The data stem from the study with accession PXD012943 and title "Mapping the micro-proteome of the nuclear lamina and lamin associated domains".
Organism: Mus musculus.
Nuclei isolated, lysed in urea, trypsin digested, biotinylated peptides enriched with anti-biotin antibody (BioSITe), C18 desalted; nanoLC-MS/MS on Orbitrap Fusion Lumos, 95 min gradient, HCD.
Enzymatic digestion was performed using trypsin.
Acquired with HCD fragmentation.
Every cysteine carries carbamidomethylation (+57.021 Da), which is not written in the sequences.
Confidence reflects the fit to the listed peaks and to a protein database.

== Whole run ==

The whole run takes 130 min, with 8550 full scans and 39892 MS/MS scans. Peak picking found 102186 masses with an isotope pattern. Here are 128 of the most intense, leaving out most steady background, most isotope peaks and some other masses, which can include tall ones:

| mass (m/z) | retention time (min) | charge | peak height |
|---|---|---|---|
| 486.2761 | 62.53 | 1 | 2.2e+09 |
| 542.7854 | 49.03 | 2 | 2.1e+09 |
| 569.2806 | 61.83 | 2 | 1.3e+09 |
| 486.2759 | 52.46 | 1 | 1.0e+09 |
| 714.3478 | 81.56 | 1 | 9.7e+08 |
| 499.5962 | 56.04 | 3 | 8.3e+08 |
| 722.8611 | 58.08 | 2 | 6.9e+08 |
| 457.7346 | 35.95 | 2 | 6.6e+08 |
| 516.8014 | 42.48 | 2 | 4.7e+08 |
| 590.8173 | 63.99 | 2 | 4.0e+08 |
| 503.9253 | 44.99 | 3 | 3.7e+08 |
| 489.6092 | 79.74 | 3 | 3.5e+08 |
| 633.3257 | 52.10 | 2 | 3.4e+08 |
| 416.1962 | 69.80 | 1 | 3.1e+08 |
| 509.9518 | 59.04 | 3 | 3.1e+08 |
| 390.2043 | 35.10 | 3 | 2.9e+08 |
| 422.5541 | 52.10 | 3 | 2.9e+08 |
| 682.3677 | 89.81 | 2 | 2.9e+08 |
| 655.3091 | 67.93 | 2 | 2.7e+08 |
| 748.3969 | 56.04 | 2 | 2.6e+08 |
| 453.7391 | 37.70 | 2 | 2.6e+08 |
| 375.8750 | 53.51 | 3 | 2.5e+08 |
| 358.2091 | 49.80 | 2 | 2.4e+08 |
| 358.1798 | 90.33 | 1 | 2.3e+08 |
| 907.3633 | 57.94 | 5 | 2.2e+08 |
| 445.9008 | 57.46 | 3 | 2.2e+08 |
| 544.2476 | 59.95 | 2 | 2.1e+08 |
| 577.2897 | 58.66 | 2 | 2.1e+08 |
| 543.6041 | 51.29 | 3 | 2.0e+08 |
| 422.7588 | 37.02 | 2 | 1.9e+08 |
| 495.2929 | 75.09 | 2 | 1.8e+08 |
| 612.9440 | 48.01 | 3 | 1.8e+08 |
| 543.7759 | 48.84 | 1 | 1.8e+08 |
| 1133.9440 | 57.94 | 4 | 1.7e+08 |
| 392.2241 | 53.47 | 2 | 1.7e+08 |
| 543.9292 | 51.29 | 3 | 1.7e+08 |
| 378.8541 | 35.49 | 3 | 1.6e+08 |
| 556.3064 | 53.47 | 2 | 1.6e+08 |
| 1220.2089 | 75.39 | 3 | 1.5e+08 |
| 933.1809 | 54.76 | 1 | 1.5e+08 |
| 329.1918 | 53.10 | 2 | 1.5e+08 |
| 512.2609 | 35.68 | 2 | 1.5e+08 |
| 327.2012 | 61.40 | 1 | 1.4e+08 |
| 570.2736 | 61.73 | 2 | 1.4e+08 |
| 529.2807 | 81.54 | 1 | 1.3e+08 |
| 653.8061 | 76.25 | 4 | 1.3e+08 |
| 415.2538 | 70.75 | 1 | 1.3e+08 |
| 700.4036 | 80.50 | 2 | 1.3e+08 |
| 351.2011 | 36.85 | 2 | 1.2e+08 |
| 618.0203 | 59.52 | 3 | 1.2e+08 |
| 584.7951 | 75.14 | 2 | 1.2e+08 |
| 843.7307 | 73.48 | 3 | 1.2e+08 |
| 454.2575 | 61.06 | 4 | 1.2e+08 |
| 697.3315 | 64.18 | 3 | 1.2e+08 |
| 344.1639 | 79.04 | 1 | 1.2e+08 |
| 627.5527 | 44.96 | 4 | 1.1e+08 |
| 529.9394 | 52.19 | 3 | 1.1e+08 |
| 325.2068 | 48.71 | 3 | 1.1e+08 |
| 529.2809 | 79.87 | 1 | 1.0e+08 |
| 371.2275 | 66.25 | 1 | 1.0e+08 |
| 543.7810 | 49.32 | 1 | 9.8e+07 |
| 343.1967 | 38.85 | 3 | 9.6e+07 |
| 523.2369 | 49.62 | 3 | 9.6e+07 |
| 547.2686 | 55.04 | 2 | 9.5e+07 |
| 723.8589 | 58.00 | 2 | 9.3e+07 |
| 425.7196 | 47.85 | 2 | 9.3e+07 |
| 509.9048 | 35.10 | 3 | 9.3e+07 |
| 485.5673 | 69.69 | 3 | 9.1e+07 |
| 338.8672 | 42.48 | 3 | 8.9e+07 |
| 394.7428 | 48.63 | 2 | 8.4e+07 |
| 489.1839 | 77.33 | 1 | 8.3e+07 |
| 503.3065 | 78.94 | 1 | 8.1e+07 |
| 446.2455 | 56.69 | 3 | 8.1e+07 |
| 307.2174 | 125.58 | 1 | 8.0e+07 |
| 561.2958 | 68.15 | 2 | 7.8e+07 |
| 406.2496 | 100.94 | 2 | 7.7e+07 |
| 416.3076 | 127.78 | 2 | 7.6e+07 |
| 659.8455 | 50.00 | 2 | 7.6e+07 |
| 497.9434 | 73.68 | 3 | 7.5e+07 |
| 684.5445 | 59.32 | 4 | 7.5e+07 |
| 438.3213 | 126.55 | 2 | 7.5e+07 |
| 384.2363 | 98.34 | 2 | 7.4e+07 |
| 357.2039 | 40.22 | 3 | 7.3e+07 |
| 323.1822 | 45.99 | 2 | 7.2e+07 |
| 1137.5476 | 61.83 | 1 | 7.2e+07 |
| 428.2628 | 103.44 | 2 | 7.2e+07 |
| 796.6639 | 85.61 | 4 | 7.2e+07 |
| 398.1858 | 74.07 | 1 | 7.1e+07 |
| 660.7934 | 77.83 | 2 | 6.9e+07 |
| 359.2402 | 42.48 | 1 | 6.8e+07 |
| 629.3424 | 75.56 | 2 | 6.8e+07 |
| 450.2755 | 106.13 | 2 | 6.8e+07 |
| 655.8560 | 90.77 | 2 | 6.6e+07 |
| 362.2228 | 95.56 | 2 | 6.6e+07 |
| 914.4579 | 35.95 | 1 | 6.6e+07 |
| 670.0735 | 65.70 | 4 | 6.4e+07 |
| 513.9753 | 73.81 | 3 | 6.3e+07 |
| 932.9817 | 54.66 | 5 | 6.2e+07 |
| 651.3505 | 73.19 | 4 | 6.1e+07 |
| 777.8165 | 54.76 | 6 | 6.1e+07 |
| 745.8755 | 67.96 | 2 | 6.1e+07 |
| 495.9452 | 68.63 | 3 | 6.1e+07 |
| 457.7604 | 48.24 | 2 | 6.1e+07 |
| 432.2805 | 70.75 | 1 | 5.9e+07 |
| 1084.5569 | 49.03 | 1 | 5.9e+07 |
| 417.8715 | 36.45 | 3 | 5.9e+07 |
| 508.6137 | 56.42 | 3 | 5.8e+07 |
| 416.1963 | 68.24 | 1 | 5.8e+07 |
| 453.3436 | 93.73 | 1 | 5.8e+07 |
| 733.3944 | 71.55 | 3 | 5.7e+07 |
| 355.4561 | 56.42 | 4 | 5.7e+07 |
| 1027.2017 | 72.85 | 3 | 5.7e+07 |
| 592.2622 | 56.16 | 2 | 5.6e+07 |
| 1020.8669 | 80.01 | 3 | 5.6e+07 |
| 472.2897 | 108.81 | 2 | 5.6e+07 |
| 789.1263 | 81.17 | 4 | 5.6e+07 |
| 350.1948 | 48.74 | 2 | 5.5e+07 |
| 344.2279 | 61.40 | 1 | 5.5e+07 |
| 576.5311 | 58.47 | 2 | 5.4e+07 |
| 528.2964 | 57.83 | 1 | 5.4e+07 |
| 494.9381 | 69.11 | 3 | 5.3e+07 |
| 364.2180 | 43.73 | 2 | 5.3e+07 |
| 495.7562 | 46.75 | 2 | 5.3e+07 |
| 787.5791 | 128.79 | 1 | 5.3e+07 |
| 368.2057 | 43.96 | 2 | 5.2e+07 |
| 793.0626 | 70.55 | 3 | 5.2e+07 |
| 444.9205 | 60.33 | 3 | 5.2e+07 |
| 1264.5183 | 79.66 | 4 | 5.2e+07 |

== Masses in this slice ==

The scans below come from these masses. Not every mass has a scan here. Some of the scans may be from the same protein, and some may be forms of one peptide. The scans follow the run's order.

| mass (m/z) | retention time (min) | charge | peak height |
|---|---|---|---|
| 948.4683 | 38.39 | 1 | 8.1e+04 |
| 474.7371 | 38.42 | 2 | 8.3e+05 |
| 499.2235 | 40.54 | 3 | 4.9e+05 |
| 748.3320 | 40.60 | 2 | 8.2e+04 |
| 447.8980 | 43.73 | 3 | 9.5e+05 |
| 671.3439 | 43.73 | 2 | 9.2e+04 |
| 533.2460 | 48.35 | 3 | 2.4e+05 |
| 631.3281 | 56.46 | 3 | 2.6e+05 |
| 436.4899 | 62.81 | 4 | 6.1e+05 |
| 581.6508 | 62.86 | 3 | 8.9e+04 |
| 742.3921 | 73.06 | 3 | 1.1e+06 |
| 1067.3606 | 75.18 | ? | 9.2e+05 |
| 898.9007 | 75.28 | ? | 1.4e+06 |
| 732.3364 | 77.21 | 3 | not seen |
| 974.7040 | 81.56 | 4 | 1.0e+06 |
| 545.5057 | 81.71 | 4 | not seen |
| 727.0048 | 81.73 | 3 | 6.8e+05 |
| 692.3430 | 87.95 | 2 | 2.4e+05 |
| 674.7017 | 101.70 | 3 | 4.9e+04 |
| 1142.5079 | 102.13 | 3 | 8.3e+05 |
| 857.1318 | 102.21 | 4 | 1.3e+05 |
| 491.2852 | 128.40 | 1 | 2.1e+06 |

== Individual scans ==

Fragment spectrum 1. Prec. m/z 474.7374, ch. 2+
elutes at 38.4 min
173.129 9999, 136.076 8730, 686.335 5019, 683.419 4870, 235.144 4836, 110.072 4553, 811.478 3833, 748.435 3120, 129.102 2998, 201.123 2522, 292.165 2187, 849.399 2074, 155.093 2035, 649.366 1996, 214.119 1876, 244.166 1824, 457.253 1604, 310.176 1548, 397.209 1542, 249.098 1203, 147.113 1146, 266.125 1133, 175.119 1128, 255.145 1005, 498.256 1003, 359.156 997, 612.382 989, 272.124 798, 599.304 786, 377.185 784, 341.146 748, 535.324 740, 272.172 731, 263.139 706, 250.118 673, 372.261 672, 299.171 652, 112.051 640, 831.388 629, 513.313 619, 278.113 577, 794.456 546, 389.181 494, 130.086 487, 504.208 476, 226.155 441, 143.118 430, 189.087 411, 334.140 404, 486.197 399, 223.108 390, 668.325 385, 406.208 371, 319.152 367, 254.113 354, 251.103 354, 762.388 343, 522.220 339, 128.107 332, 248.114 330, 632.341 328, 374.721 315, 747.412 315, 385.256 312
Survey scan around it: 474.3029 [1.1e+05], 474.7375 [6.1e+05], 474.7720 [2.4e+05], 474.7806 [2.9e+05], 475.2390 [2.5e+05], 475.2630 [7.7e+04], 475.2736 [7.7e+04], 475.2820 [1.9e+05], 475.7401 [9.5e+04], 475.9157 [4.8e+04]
Annotation: 129.10 y(1)-H2O | 130.09 y(1)-NH3 | 136.08 imm Y | 147.11 y(1) | 235.14 a(2) | 263.14 b(2) | 292.17 y(2)-H2O | 310.18 y(2) | 397.21 y(3) | 498.26 y(4) | 599.30 y(5) | 668.33 y(6)-H2O | 686.34 y(6) | 831.39 y(7)-H2O | 849.40 y(7)
Best hit: VYSTTSYK (confident, 99%)
Another precursor seems to contribute: HQAVQLPR, 2+, precursor 474.77. Ions: 175.12 y(1) | 266.13 b(2) | 272.17 y(2) | 385.26 y(3) | 513.31 y(4) | 612.38 y(5) | 683.42 y(6) | 811.48 y(7)

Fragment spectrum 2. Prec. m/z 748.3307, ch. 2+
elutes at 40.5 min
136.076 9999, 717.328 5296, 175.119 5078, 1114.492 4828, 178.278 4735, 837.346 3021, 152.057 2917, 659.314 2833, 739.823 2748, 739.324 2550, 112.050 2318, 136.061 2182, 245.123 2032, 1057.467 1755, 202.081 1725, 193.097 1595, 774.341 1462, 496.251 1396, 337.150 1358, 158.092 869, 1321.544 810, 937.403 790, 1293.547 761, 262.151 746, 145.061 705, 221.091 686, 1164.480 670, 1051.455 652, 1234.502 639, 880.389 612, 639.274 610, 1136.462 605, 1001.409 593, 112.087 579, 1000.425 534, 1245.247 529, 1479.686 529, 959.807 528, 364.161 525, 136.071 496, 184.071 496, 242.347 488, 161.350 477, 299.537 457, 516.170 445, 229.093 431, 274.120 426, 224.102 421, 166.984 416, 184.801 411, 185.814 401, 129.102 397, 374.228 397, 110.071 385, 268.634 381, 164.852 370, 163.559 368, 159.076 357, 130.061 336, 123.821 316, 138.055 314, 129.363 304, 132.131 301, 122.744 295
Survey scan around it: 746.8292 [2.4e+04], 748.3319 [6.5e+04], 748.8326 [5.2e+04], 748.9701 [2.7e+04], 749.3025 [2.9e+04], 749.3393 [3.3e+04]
Annotation: 112.09 imm R-NH3 | 136.08 imm Y | 145.06 b(2) | 158.09 y(1)-NH3 | 159.08 int(AS) | 175.12 y(1) | 184.07 b(3)-H2O | 193.10 int(GY-CO) | 202.08 b(3) | 221.09 int(GY) | 245.12 y(2)-NH3 | 262.15 y(2) | 496.25 y(4) | 639.27 y(11)-NH3^2 | 659.31 y(5) | 739.32 prec-H2O^2 | 739.82 prec-NH3^2 | 774.34 y(6) | 837.35 b(9) | 1057.47 y(9)-NH3 | 1114.49 y(10)-NH3 | 1234.50 b(12) | 1293.55 a(13) | 1321.54 b(13)
Best hit: SGGYGGSRDYYASR (confident, 99%)

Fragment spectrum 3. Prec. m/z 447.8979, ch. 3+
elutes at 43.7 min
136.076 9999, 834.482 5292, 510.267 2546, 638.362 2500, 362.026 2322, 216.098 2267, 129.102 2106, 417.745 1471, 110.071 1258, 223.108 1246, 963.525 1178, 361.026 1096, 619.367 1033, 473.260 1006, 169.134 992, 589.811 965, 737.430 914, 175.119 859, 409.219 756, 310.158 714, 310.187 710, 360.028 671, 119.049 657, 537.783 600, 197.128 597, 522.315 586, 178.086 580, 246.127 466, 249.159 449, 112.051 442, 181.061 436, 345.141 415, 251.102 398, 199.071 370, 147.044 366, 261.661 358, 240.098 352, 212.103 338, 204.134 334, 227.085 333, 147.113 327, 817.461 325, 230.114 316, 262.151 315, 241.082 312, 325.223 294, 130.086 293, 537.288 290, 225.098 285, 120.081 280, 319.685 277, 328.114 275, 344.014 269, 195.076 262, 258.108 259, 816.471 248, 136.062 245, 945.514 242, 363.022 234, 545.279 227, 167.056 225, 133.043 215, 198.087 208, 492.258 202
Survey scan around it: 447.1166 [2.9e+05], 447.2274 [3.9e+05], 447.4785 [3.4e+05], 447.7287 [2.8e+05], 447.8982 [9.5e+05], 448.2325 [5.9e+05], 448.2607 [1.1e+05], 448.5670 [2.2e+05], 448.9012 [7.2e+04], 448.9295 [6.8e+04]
Annotation: 120.08 imm F | 136.08 imm Y | 169.13 int(PV-CO) | 175.12 y(1) | 197.13 int(PV) | 198.09 int(SQ-H2O) | 216.10 int(SQ) | 223.11 a(2) | 230.11 int(QE-CO) | 240.10 int(QE-H2O) | 251.10 b(2) | 258.11 int(QE) | 262.15 y(2) | 319.69 y(5)^2 | 325.22 int(PVK) | 345.14 int(SQE) | 409.22 y(3) | 417.75 y(7)^2 | 473.26 y(8)-H2O^2 | 492.26 y(4)-H2O | 510.27 y(4) | 537.29 y(9)-H2O^2 | 537.78 y(9)-NH3^2 | 589.81 y(10)^2 | 638.36 y(5) | 737.43 y(6) | 816.47 y(7)-H2O | 817.46 y(7)-NH3 | 834.48 y(7) | 945.51 y(8)-H2O | 963.53 y(8)
Best hit: YSQEPVKTFSR (confident, 99%)

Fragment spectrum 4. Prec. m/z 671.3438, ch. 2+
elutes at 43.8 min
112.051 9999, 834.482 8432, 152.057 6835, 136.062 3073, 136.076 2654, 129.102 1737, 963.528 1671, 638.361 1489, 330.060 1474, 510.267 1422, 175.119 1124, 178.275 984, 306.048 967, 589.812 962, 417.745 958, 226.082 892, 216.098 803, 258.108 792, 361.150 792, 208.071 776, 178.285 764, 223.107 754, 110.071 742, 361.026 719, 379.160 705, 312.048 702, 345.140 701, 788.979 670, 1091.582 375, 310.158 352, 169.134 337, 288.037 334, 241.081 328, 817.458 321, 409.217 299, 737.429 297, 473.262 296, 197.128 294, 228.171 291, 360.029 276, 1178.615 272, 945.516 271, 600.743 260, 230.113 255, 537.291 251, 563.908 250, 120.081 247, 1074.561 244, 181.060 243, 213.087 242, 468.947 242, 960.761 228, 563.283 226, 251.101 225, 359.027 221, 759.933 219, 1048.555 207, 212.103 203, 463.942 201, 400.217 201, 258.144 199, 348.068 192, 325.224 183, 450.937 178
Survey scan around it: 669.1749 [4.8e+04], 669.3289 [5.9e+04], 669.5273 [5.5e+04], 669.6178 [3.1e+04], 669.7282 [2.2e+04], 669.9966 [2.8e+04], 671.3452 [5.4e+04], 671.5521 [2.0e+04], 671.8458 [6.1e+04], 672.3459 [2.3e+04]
The same neutral mass as scan 3, at another charge and at about the same time. Shared peaks include scan 3's y(3), y(4), y(5), y(6), y(7), y(7)^2, y(8) and y(10)^2.
Annotation: 120.08 imm F | 136.08 imm Y | 175.12 y(1) | 223.11 a(2) | 251.10 b(2) | 325.22 int(PVK) | 345.14 int(SQE) | 361.15 b(3)-H2O | 379.16 b(3) | 409.22 y(3) | 417.75 y(7)^2 | 473.26 y(8)-H2O^2 | 510.27 y(4) | 537.29 y(9)-H2O^2 | 589.81 y(10)^2 | 638.36 y(5) | 737.43 y(6) | 817.46 y(7)-NH3 | 834.48 y(7) | 945.52 y(8)-H2O | 963.53 y(8) | 1074.56 y(9)-NH3 | 1091.58 y(9) | 1178.62 y(10)
Best hit: YSQEPVKTFSR (confident, 99%)

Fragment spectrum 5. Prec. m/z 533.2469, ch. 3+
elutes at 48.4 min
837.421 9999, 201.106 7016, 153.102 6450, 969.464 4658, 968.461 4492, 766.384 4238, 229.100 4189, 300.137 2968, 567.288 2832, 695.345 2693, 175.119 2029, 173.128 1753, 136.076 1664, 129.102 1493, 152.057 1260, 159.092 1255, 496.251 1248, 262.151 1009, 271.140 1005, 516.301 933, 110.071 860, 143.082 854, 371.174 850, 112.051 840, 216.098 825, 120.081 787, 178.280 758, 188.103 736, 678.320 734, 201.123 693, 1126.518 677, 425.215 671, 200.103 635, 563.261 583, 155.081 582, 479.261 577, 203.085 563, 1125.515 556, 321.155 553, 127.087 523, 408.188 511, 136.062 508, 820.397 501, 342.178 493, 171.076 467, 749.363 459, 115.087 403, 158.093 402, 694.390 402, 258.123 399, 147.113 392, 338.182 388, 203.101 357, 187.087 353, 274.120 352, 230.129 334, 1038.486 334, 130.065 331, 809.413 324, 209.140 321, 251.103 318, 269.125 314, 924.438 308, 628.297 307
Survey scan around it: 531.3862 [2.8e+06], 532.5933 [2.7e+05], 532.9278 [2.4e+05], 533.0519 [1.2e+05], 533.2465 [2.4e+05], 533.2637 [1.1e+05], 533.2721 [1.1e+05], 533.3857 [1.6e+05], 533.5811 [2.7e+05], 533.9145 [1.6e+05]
Annotation: 120.08 imm F | 129.10 y(1)-H2O | 147.11 y(1) | 159.09 imm W | 188.10 a(2) | 216.10 b(2) | 269.13 b(3)-H2O | 479.26 y(4) | 563.26 y(10)^2 | 694.39 y(6) | 809.41 y(7) | 924.44 y(8) | 1038.49 y(9) | 1125.52 y(10) | 1126.52 y(10) M+1
Best hit: NTAWSNDDSKFGQK (fairly confident, 90%)

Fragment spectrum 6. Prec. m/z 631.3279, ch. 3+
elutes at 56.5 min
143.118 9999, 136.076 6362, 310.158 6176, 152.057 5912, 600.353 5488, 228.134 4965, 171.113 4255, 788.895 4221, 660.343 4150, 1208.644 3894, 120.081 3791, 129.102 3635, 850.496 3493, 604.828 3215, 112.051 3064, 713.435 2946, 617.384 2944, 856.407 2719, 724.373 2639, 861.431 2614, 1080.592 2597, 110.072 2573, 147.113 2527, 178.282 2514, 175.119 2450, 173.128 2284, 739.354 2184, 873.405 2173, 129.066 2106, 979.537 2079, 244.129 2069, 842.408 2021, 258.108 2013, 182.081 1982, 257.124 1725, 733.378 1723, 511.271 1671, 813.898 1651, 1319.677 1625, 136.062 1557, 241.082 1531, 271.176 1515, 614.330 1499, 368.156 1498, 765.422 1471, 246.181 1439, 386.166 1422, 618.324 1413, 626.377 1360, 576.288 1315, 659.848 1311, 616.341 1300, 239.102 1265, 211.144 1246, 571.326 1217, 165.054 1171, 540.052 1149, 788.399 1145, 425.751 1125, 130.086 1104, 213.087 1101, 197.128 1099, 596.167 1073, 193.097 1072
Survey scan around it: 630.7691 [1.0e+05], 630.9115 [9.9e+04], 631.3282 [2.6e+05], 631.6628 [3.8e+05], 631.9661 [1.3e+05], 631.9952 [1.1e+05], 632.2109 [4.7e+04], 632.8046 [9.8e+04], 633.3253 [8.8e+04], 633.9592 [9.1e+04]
Annotation: 110.07 imm H | 129.07 int(GA) | 129.10 y(1)-H2O | 130.09 y(1)-NH3 | 143.12 a(2) | 147.11 y(1) | 171.11 b(2) | 228.13 b(3) | 246.18 y(2) | 257.12 int(GAQ) | 258.11 int(QE) | 368.16 int(TEH) | 386.17 int(QEQ) | 425.75 y(5)^2 | 600.35 y(3) | 604.83 y(9)^2 | 659.85 y(10)-H2O^2 | 660.34 y(10)-NH3^2 | 713.44 y(4) | 724.37 y(11)-H2O^2 | 733.38 y(11)^2 | 788.40 y(12)-H2O^2 | 788.90 y(12)-NH3^2 | 850.50 y(5) | 861.43 y(14)^2 | 979.54 y(6) | 1080.59 y(7) | 1208.64 y(9) | 1319.68 y(10)-NH3
Best hit: GLGAQEQGATEHIK(bio)VK (fairly confident, 90%)

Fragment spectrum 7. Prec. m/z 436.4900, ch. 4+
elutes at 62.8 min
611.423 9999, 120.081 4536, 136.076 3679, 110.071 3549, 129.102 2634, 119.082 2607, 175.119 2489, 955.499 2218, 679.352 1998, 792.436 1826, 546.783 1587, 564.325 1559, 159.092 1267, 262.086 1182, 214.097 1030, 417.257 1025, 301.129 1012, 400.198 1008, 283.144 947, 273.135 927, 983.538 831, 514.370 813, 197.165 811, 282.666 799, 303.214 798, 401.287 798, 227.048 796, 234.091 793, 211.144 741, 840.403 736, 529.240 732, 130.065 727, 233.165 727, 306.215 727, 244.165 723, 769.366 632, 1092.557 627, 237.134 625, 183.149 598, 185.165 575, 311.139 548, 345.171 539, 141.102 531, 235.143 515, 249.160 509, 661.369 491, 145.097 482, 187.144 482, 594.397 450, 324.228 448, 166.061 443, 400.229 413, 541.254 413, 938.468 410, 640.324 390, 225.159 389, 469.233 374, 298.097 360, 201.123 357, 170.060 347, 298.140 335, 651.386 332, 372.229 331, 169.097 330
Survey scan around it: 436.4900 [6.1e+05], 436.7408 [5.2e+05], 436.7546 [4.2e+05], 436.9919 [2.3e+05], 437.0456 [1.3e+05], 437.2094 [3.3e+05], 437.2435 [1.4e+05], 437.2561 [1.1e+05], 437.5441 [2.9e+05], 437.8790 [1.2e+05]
Annotation: 110.07 imm H | 120.08 imm F | 136.08 imm Y | 175.12 y(1) | 225.16 b(2)-NH3 | 282.67 y(4)^2 | 303.21 y(2) | 372.23 b(3)-NH3 | 400.20 int(YVH) | 400.23 y(3)-NH3 | 417.26 y(3) | 529.24 int(HYID) | 546.78 y(8)^2 | 564.33 y(4) | 651.39 b(5) | 679.35 y(5) | 792.44 y(6) | 938.47 y(7)-NH3 | 955.50 y(7) | 1092.56 y(8)
Best hit: KLFYVHYIDFNKR (confident, 99%)

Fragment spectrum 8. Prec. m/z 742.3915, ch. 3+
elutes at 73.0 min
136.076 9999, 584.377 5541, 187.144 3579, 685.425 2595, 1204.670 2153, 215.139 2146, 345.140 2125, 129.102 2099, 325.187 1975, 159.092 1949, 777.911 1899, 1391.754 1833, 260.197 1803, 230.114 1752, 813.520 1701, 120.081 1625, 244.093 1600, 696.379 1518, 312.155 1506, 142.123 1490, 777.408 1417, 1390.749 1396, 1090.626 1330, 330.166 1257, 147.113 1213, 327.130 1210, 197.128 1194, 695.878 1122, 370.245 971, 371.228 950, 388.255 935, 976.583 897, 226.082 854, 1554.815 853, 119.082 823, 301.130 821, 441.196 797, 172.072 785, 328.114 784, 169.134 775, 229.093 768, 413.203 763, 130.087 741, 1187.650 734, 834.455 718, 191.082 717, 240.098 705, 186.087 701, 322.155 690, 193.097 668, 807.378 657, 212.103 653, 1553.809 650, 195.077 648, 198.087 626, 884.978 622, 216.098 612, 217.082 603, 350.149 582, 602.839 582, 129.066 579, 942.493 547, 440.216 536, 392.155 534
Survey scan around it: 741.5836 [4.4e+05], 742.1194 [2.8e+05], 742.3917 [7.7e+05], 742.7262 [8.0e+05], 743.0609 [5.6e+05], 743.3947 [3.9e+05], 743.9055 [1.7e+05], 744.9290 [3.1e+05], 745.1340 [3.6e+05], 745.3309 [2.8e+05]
Annotation: 129.10 y(1)-H2O | 130.09 y(1)-NH3 | 136.08 imm Y | 147.11 y(1) | 159.09 imm W | 187.14 a(2) | 197.13 b(2)-H2O | 212.10 int(TQ-H2O) | 215.14 b(2) | 216.10 int(QD-CO) | 217.08 int(DT) | 229.09 int(NN) | 230.11 int(TQ) | 244.09 int(QD) | 260.20 y(2) | 301.13 int(WN) | 312.16 int(DTL-H2O) | 322.16 int(YW-CO) | 325.19 b(3)-H2O | 327.13 int(TQD-H2O) | 330.17 int(DTL) | 345.14 int(TQD) | 350.15 int(YW) | 370.25 y(3)-H2O | 371.23 y(3)-NH3 | 388.26 y(3) | 392.16 int(NNY) | 440.22 b(4)-H2O | 441.20 b(4)-NH3 | 584.38 y(5) | 602.84 y(10)^2 | 685.43 y(6) | 695.88 y(11)^2 | 696.38 y(11)^2 M+1 | 777.41 y(12)^2 | 777.91 y(12)^2 M+1 | 813.52 y(7) | 976.58 y(8) | 1090.63 y(9) | 1187.65 y(10)-NH3 | 1204.67 y(10) | 1390.75 y(11) | 1391.75 y(11) M+1 | 1553.81 y(12) | 1554.82 y(12) M+1
Best hit: ITQDTLYWNNYKTPVQIK (confident, 99%)

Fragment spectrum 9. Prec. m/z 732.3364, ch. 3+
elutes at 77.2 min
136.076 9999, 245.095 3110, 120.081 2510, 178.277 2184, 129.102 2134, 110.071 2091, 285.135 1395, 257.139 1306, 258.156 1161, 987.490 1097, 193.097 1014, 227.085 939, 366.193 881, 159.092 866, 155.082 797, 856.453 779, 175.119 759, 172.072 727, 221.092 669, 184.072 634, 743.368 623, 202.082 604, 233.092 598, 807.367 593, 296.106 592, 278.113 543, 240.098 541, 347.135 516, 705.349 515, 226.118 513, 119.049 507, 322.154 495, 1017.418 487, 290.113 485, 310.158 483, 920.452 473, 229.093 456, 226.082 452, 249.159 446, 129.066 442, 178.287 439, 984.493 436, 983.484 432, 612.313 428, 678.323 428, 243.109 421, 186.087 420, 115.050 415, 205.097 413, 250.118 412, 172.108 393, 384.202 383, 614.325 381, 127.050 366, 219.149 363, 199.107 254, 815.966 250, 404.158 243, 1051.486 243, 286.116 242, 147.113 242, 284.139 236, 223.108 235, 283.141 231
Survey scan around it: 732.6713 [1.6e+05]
Annotation: 110.07 imm H | 120.08 imm F | 175.12 y(1) | 257.14 a(2) | 258.16 y(2)-CH4SO | 285.14 b(2) | 322.15 y(2) | 366.19 b(3)-H2O | 384.20 b(3) | 404.16 int(CDK) | 612.31 b(5) | 614.33 y(5)-CH4SO | 678.32 y(5) | 743.37 y(6)-CH4SO | 807.37 y(6) | 856.45 y(7)-CH4SO | 920.45 y(7) | 987.49 y(8)-CH4SO | 1051.49 y(8)
Best hit: HFVLDECDKMLEQLDM(ox)R (confident, 99%)

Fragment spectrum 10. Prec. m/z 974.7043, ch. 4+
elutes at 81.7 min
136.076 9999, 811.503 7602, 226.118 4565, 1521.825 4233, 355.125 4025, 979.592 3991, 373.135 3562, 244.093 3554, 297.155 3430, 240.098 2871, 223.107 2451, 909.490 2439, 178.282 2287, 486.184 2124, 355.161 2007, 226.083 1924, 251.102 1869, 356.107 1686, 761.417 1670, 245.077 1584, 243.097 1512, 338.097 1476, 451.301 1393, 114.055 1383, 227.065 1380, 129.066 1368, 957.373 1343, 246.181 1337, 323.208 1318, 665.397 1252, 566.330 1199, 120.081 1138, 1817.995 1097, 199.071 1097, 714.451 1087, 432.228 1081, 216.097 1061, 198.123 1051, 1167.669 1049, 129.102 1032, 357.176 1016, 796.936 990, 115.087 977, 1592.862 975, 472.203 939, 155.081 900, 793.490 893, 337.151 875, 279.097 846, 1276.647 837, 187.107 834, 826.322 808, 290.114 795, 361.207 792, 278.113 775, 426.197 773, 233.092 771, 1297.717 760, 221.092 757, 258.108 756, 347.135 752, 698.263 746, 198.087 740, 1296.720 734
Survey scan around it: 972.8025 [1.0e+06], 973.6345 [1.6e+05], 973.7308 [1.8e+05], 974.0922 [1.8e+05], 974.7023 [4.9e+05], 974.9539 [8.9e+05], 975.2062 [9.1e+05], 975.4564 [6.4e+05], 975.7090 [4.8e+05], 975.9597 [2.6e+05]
Annotation: 114.06 b(1) | 129.10 y(1)-H2O | 136.08 imm Y | 198.12 int(PQ-CO) | 216.10 int(QD-CO) | 226.12 int(PQ) | 227.07 int(DE-H2O) | 240.10 int(EQ-H2O) | 243.10 b(2) | 244.09 int(QD) | 245.08 int(DE) | 246.18 y(2) | 251.10 int(DY-CO) | 258.11 int(EQ) | 279.10 int(DY) | 297.16 int(PQA) | 323.21 int(PPK) | 337.15 int(EPQ-H2O) | 355.13 int(EQD-H2O) | 355.16 int(EPQ) | 357.18 int(NEL) | 361.21 y(3) | 373.14 int(EQD) | 426.20 int(EPQA) | 451.30 int(PPKK) | 472.20 int(EQDV) | 486.18 b(4) | 566.33 int(PPKKD) | 665.40 int(PPKKDV) | 714.45 y(6) | 761.42 y(14)^2 | 793.49 y(7)-H2O | 796.94 y(15)^2 | 811.50 y(7) | 909.49 y(17)^2 | 957.37 b(8) | 979.59 y(9) | 1167.67 y(11) | 1296.72 y(12) | 1297.72 y(12) M+1 | 1521.83 y(14) | 1592.86 y(15)
Best hit: (ac)-AEQDVENELLDYDEDEEPQAPQESTPAPPKKDVK (fairly confident, 90%)

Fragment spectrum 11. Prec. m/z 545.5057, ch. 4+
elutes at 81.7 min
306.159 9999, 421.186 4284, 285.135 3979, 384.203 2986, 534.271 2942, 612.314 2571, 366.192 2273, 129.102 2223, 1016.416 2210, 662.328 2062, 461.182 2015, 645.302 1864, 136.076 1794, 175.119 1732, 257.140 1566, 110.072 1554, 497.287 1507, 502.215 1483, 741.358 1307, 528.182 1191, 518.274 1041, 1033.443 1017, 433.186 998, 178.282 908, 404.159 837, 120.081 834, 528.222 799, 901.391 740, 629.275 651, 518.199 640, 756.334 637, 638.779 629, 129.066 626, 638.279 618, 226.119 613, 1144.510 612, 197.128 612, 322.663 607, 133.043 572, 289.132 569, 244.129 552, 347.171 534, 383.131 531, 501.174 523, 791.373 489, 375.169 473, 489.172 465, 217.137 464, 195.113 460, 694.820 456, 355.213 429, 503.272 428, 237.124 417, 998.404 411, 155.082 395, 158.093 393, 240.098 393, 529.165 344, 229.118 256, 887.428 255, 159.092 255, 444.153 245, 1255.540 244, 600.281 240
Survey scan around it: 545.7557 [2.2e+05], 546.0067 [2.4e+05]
Against scan 9, this peptide measures about 15.99 Da lighter. Shared peaks include scan 9's b(2), b(3), b(5) and y(1). Shifted by that mass: that scan's y(2) to 306.16, y(5) to 662.33, y(6) to 791.37.
Annotation: 110.07 imm H | 120.08 imm F | 133.04 imm C(cam) | 158.09 y(1)-NH3 | 175.12 y(1) | 229.12 int(LD) | 244.13 int(DK) | 257.14 a(2) | 285.14 b(2) | 289.13 y(2)-NH3 | 306.16 y(2) | 322.66 y(5)-H2O^2 | 366.19 b(3)-H2O | 375.17 int(DKM) | 384.20 b(3) | 404.16 y(3)-NH3 | 421.19 y(3) | 497.29 b(4) | 534.27 y(4) | 612.31 b(5) | 629.28 b(10)-H2O^2 | 638.28 b(10)^2 | 638.78 b(10)^2 M+1 | 645.30 y(5)-NH3 | 662.33 y(5) | 694.82 b(11)^2 | 741.36 b(6) | 791.37 y(6) | 887.43 y(7)-NH3 | 901.39 b(7) | 998.40 b(8)-H2O | 1016.42 b(8) | 1144.51 b(9)
Best hit: HFVLDECDKMLEQLDMR (confident, 99%)

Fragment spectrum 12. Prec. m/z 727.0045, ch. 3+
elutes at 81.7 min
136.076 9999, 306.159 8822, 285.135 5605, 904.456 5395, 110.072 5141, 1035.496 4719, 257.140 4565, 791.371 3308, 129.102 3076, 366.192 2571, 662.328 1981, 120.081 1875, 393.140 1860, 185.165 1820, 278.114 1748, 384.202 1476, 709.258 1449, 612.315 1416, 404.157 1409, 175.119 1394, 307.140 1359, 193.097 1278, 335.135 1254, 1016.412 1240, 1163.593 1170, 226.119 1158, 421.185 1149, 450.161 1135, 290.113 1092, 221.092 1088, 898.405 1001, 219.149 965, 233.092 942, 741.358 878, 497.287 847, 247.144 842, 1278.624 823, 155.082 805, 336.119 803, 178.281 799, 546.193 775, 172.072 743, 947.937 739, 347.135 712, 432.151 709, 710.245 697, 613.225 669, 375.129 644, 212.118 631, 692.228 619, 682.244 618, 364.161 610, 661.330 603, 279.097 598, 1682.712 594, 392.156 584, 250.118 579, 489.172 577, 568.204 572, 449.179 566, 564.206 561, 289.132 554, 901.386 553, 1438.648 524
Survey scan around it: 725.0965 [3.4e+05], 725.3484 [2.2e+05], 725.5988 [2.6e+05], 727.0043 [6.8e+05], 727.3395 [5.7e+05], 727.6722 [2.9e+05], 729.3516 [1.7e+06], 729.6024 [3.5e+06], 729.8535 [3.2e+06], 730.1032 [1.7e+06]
Same neutral mass as scan 11, at another charge and at about the same time. The peaks in common include scan 11's b(6), b(7), b(8), y(1), y(2), y(3), y(5) and y(6).
Annotation: 110.07 imm H | 120.08 imm F | 175.12 y(1) | 219.15 int(FV-CO) | 247.14 int(FV) | 257.14 a(2) | 285.14 b(2) | 289.13 y(2)-NH3 | 306.16 y(2) | 366.19 b(3)-H2O | 384.20 b(3) | 404.16 y(3)-NH3 | 421.19 y(3) | 497.29 b(4) | 612.32 b(5) | 662.33 y(5) | 741.36 b(6) | 791.37 y(6) | 898.41 y(14)^2 | 901.39 b(7) | 904.46 y(7) | 947.94 y(15)^2 | 1016.41 b(8) | 1035.50 y(8) | 1163.59 y(9) | 1278.62 y(10) | 1438.65 y(11) | 1682.71 y(13)
Best hit: HFVLDECDKMLEQLDMR (confident, 99%)

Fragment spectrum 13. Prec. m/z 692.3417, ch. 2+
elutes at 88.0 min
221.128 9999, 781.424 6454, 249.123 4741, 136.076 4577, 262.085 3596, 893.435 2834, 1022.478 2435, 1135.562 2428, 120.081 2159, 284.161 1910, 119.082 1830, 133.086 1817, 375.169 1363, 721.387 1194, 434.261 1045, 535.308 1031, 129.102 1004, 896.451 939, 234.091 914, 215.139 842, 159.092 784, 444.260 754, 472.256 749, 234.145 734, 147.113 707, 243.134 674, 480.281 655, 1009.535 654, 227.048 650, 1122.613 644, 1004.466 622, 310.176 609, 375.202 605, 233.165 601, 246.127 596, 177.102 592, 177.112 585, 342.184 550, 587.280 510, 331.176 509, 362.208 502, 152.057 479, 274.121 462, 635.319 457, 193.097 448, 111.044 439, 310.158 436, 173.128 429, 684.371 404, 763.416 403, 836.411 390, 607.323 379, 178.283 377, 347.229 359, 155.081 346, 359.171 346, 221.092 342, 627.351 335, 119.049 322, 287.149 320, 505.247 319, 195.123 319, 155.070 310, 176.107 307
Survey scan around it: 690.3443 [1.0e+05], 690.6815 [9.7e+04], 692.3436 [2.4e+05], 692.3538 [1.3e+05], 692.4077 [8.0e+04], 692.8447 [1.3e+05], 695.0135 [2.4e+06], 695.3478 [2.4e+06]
Annotation: 120.08 imm F | 129.10 y(1)-H2O | 147.11 y(1) | 159.09 imm W | 215.14 int(LE-CO) | 221.13 a(2) | 234.15 y(2) | 243.13 int(LE) | 249.12 b(2) | 347.23 y(3) | 362.21 b(3) | 375.17 int(WTS) | 434.26 y(4) | 535.31 y(5) | 721.39 y(6) | 836.41 y(7) | 893.44 y(8) | 1004.47 y(9)-H2O | 1022.48 y(9) | 1135.56 y(10)
Best hit: TFLEGDWTSLSK (confident, 99%)

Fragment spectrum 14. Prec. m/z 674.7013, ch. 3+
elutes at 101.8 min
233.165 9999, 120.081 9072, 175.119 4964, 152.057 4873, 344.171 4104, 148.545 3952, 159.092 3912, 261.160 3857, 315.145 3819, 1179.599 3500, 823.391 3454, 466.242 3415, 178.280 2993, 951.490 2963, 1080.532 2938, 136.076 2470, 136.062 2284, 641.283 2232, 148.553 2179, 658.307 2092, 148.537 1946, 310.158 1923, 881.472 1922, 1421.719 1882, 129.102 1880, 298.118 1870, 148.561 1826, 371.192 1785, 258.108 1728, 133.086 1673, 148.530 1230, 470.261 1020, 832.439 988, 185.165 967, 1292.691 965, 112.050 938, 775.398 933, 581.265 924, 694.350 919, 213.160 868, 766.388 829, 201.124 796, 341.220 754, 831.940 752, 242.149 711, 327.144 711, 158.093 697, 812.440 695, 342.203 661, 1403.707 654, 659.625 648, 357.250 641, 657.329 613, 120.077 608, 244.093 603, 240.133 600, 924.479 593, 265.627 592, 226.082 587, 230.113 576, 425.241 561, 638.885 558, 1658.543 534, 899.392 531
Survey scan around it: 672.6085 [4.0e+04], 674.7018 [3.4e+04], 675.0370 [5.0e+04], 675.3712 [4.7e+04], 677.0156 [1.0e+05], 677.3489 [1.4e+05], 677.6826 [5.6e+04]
Annotation: 120.08 imm F | 136.08 imm Y | 158.09 y(1)-NH3 | 175.12 y(1) | 185.17 int(IV-CO) | 213.16 int(IV) | 230.11 int(QE-CO) | 233.17 a(2) | 242.15 int(LQ) | 258.11 int(QE) | 261.16 b(2) | 341.22 int(VLQ) | 342.20 int(ELV) | 371.19 int(LQE) | 466.24 y(3) | 470.26 int(VLQE) | 581.27 y(4) | 694.35 y(5) | 766.39 y(12)-H2O^2 | 775.40 y(12)^2 | 823.39 y(6) | 831.94 y(13)^2 | 832.44 y(13)^2 M+1 | 881.47 y(14)^2 | 951.49 y(7) | 1080.53 y(8) | 1179.60 y(9) | 1292.69 y(10) | 1403.71 y(11)-H2O | 1421.72 y(11)
Best hit: FIVLQELVEKEIDYQR (confident, 99%)

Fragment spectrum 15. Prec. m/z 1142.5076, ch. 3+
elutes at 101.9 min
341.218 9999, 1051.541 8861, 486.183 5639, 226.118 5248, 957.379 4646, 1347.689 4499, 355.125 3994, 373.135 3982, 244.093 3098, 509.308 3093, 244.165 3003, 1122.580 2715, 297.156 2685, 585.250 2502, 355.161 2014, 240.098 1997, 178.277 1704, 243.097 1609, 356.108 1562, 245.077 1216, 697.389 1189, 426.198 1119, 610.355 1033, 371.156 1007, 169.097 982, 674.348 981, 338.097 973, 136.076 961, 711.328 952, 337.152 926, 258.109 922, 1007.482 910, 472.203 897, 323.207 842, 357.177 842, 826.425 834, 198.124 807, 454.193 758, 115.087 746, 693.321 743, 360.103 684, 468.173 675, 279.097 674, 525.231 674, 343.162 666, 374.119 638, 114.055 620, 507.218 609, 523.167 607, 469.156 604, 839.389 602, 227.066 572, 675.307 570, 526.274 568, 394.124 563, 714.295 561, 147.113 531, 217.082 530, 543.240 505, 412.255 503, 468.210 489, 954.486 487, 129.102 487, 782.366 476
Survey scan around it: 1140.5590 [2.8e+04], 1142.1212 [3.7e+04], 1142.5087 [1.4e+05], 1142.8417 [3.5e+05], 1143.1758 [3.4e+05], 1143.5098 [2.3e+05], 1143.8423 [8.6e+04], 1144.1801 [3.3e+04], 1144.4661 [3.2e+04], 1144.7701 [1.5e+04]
Relative to scan 10, the neutral mass is about 470.29 Da lighter. The peaks in common include scan 10's b(1), b(2), b(4) and b(8). Moved by the same mass: that scan's y(6) to 244.17 (y(2) here), y(7) to 341.22 (y(3) here), y(9) to 509.31 (y(5) here), y(11) to 697.39 (y(7) here), y(12) to 826.43 (y(8) here).
Annotation: 114.06 b(1) | 129.10 y(1)-H2O | 136.08 imm Y | 147.11 y(1) | 169.10 int(AP) | 198.12 int(PQ-CO) | 217.08 int(ES) | 226.12 int(PQ) | 227.07 int(DE-H2O) | 240.10 int(EQ-H2O) | 243.10 b(2) | 244.09 int(QD) | 244.17 y(2) | 245.08 int(DE) | 258.11 int(EQ) | 279.10 int(DY) | 297.16 int(PQA) | 323.21 y(3)-H2O | 337.15 int(EPQ-H2O) | 341.22 y(3) | 343.16 a(3) | 355.13 int(EQD-H2O) | 355.16 int(EPQ) | 356.11 int(EDE-H2O) | 357.18 int(NEL) | 360.10 int(DED) | 371.16 b(3) | 373.14 int(EQD) | 374.12 int(EDE) | 394.12 int(DYD) | 412.26 y(4) | 426.20 int(EPQA) | 468.17 b(4)-H2O | 469.16 b(4)-NH3 | 472.20 int(EQDV) | 486.18 b(4) | 509.31 y(5) | 523.17 int(DYDE) | 526.27 y(10)^2 | 543.24 int(PQEST) | 585.25 b(5) | 610.36 y(6) | 674.35 y(13)^2 | 697.39 y(7) | 714.30 b(6) | 826.43 y(8) | 954.49 y(9) | 957.38 b(8) | 1051.54 y(10) | 1122.58 y(11) | 1347.69 y(13)
Best hit: (ac)-AEQDVENELLDYDEDEEPQAPQESTPAPPK (confident, 99%)

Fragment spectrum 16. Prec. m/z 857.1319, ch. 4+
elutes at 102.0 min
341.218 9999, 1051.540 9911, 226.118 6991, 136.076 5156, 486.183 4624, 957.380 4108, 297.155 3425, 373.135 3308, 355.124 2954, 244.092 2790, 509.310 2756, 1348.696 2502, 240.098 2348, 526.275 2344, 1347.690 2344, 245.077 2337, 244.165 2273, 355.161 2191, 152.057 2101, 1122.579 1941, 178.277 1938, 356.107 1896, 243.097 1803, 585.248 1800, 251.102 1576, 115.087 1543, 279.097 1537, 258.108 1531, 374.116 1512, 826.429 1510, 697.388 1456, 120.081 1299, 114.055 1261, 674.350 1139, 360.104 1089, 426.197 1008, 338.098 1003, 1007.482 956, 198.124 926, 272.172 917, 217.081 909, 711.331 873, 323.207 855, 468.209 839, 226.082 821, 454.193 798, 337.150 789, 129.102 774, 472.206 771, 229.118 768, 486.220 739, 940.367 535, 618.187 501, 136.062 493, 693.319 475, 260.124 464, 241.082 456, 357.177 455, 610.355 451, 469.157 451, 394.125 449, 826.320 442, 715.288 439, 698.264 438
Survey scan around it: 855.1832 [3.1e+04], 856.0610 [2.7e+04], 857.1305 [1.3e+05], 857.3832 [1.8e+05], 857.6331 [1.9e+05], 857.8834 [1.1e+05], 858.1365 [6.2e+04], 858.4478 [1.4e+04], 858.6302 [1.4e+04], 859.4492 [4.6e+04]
Same neutral mass as scan 15, at another charge and at about the same time. Shared peaks include scan 15's y(6), y(7), y(8), y(10), y(10)^2, y(11), y(13) and y(13)^2.
Annotation: 114.06 b(1) | 129.10 y(1)-H2O | 136.08 imm Y | 198.12 int(PQ-CO) | 217.08 int(ES) | 226.12 int(PQ) | 229.12 int(VE) | 240.10 int(EQ-H2O) | 243.10 b(2) | 244.09 int(QD) | 244.17 y(2) | 245.08 int(DE) | 251.10 int(DY-CO) | 258.11 int(EQ) | 279.10 int(DY) | 297.16 int(PQA) | 323.21 y(3)-H2O | 337.15 int(EPQ-H2O) | 341.22 y(3) | 355.12 int(EQD-H2O) | 355.16 int(EPQ) | 357.18 int(NEL) | 360.10 int(DED) | 373.14 int(EQD) | 394.13 int(DYD) | 426.20 int(EPQA) | 469.16 b(4)-NH3 | 472.21 int(EQDV) | 486.18 b(4) | 486.22 int(ENEL) | 509.31 y(5) | 526.28 y(10)^2 | 585.25 b(5) | 610.36 y(6) | 674.35 y(13)^2 | 697.39 y(7) | 826.43 y(8) | 957.38 b(8) | 1051.54 y(10) | 1122.58 y(11) | 1347.69 y(13) | 1348.70 y(13) M+1
Best hit: (ac)-AEQDVENELLDYDEDEEPQAPQESTPAPPK (fairly confident, 90%)

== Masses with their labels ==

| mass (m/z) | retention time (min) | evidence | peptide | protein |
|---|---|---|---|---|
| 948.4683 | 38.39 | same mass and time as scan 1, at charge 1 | VYSTTSYK | Utp15 |
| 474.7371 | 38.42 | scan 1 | VYSTTSYK | Utp15 |
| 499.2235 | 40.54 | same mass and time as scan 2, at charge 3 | SGGYGGSRDYYASR | Cirbp |
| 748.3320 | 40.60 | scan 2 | SGGYGGSRDYYASR | Cirbp |
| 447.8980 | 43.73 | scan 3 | YSQEPVKTFSR | Utp15 |
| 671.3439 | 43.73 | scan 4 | YSQEPVKTFSR | Utp15 |
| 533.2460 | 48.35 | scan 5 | NTAWSNDDSKFGQK | Pinx1 |
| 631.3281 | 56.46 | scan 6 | GLGAQEQGATEHIK(bio)VK | Pinx1 |
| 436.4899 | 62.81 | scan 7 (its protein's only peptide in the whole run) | KLFYVHYIDFNKR | Kat5 (rests on one peptide) |
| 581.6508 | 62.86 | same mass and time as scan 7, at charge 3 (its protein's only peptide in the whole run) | KLFYVHYIDFNKR | Kat5 (rests on one peptide) |
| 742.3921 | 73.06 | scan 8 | ITQDTLYWNNYKTPVQIK | Utp15 |
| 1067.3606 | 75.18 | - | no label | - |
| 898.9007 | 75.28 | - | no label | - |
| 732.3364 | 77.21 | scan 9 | HFVLDECDKMLEQLDM(ox)R | Ddx39a |
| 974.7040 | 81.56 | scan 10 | (ac)-AEQDVENELLDYDEDEEPQAPQESTPAPPKKDVK | Ddx39a |
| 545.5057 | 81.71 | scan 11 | HFVLDECDKMLEQLDMR | Ddx39a |
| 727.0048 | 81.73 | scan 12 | HFVLDECDKMLEQLDMR | Ddx39a |
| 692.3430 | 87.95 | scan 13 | TFLEGDWTSLSK | Rbm15b |
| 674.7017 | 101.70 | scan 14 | FIVLQELVEKEIDYQR | Utp15 |
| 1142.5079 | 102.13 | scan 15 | (ac)-AEQDVENELLDYDEDEEPQAPQESTPAPPK | Ddx39a |
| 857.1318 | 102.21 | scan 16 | (ac)-AEQDVENELLDYDEDEEPQAPQESTPAPPK | Ddx39a |
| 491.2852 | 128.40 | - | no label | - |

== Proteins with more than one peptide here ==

- Scans 1, 3, 4, 8 and 14: 4 peptides of U3 small nucleolar RNA-associated protein 15 homolog (Utp15, Q8C7V3). These scans cover residues 19-36, 68-78, 274-281 and 463-478 of its 528 residues.
- Scans 5 and 6: 2 peptides of PIN2/TERF1-interacting telomerase inhibitor 1 (Pinx1, Q9CZX5). These scans cover residues 19-32 and 44-59 of its 332 residues.
- Scans 9, 10, 11, 12, 15 and 16: 3 peptides of ATP-dependent RNA helicase DDX39A (Ddx39a, Q8VDW0). These scans cover residues 2-35 and 191-207 of its 427 residues.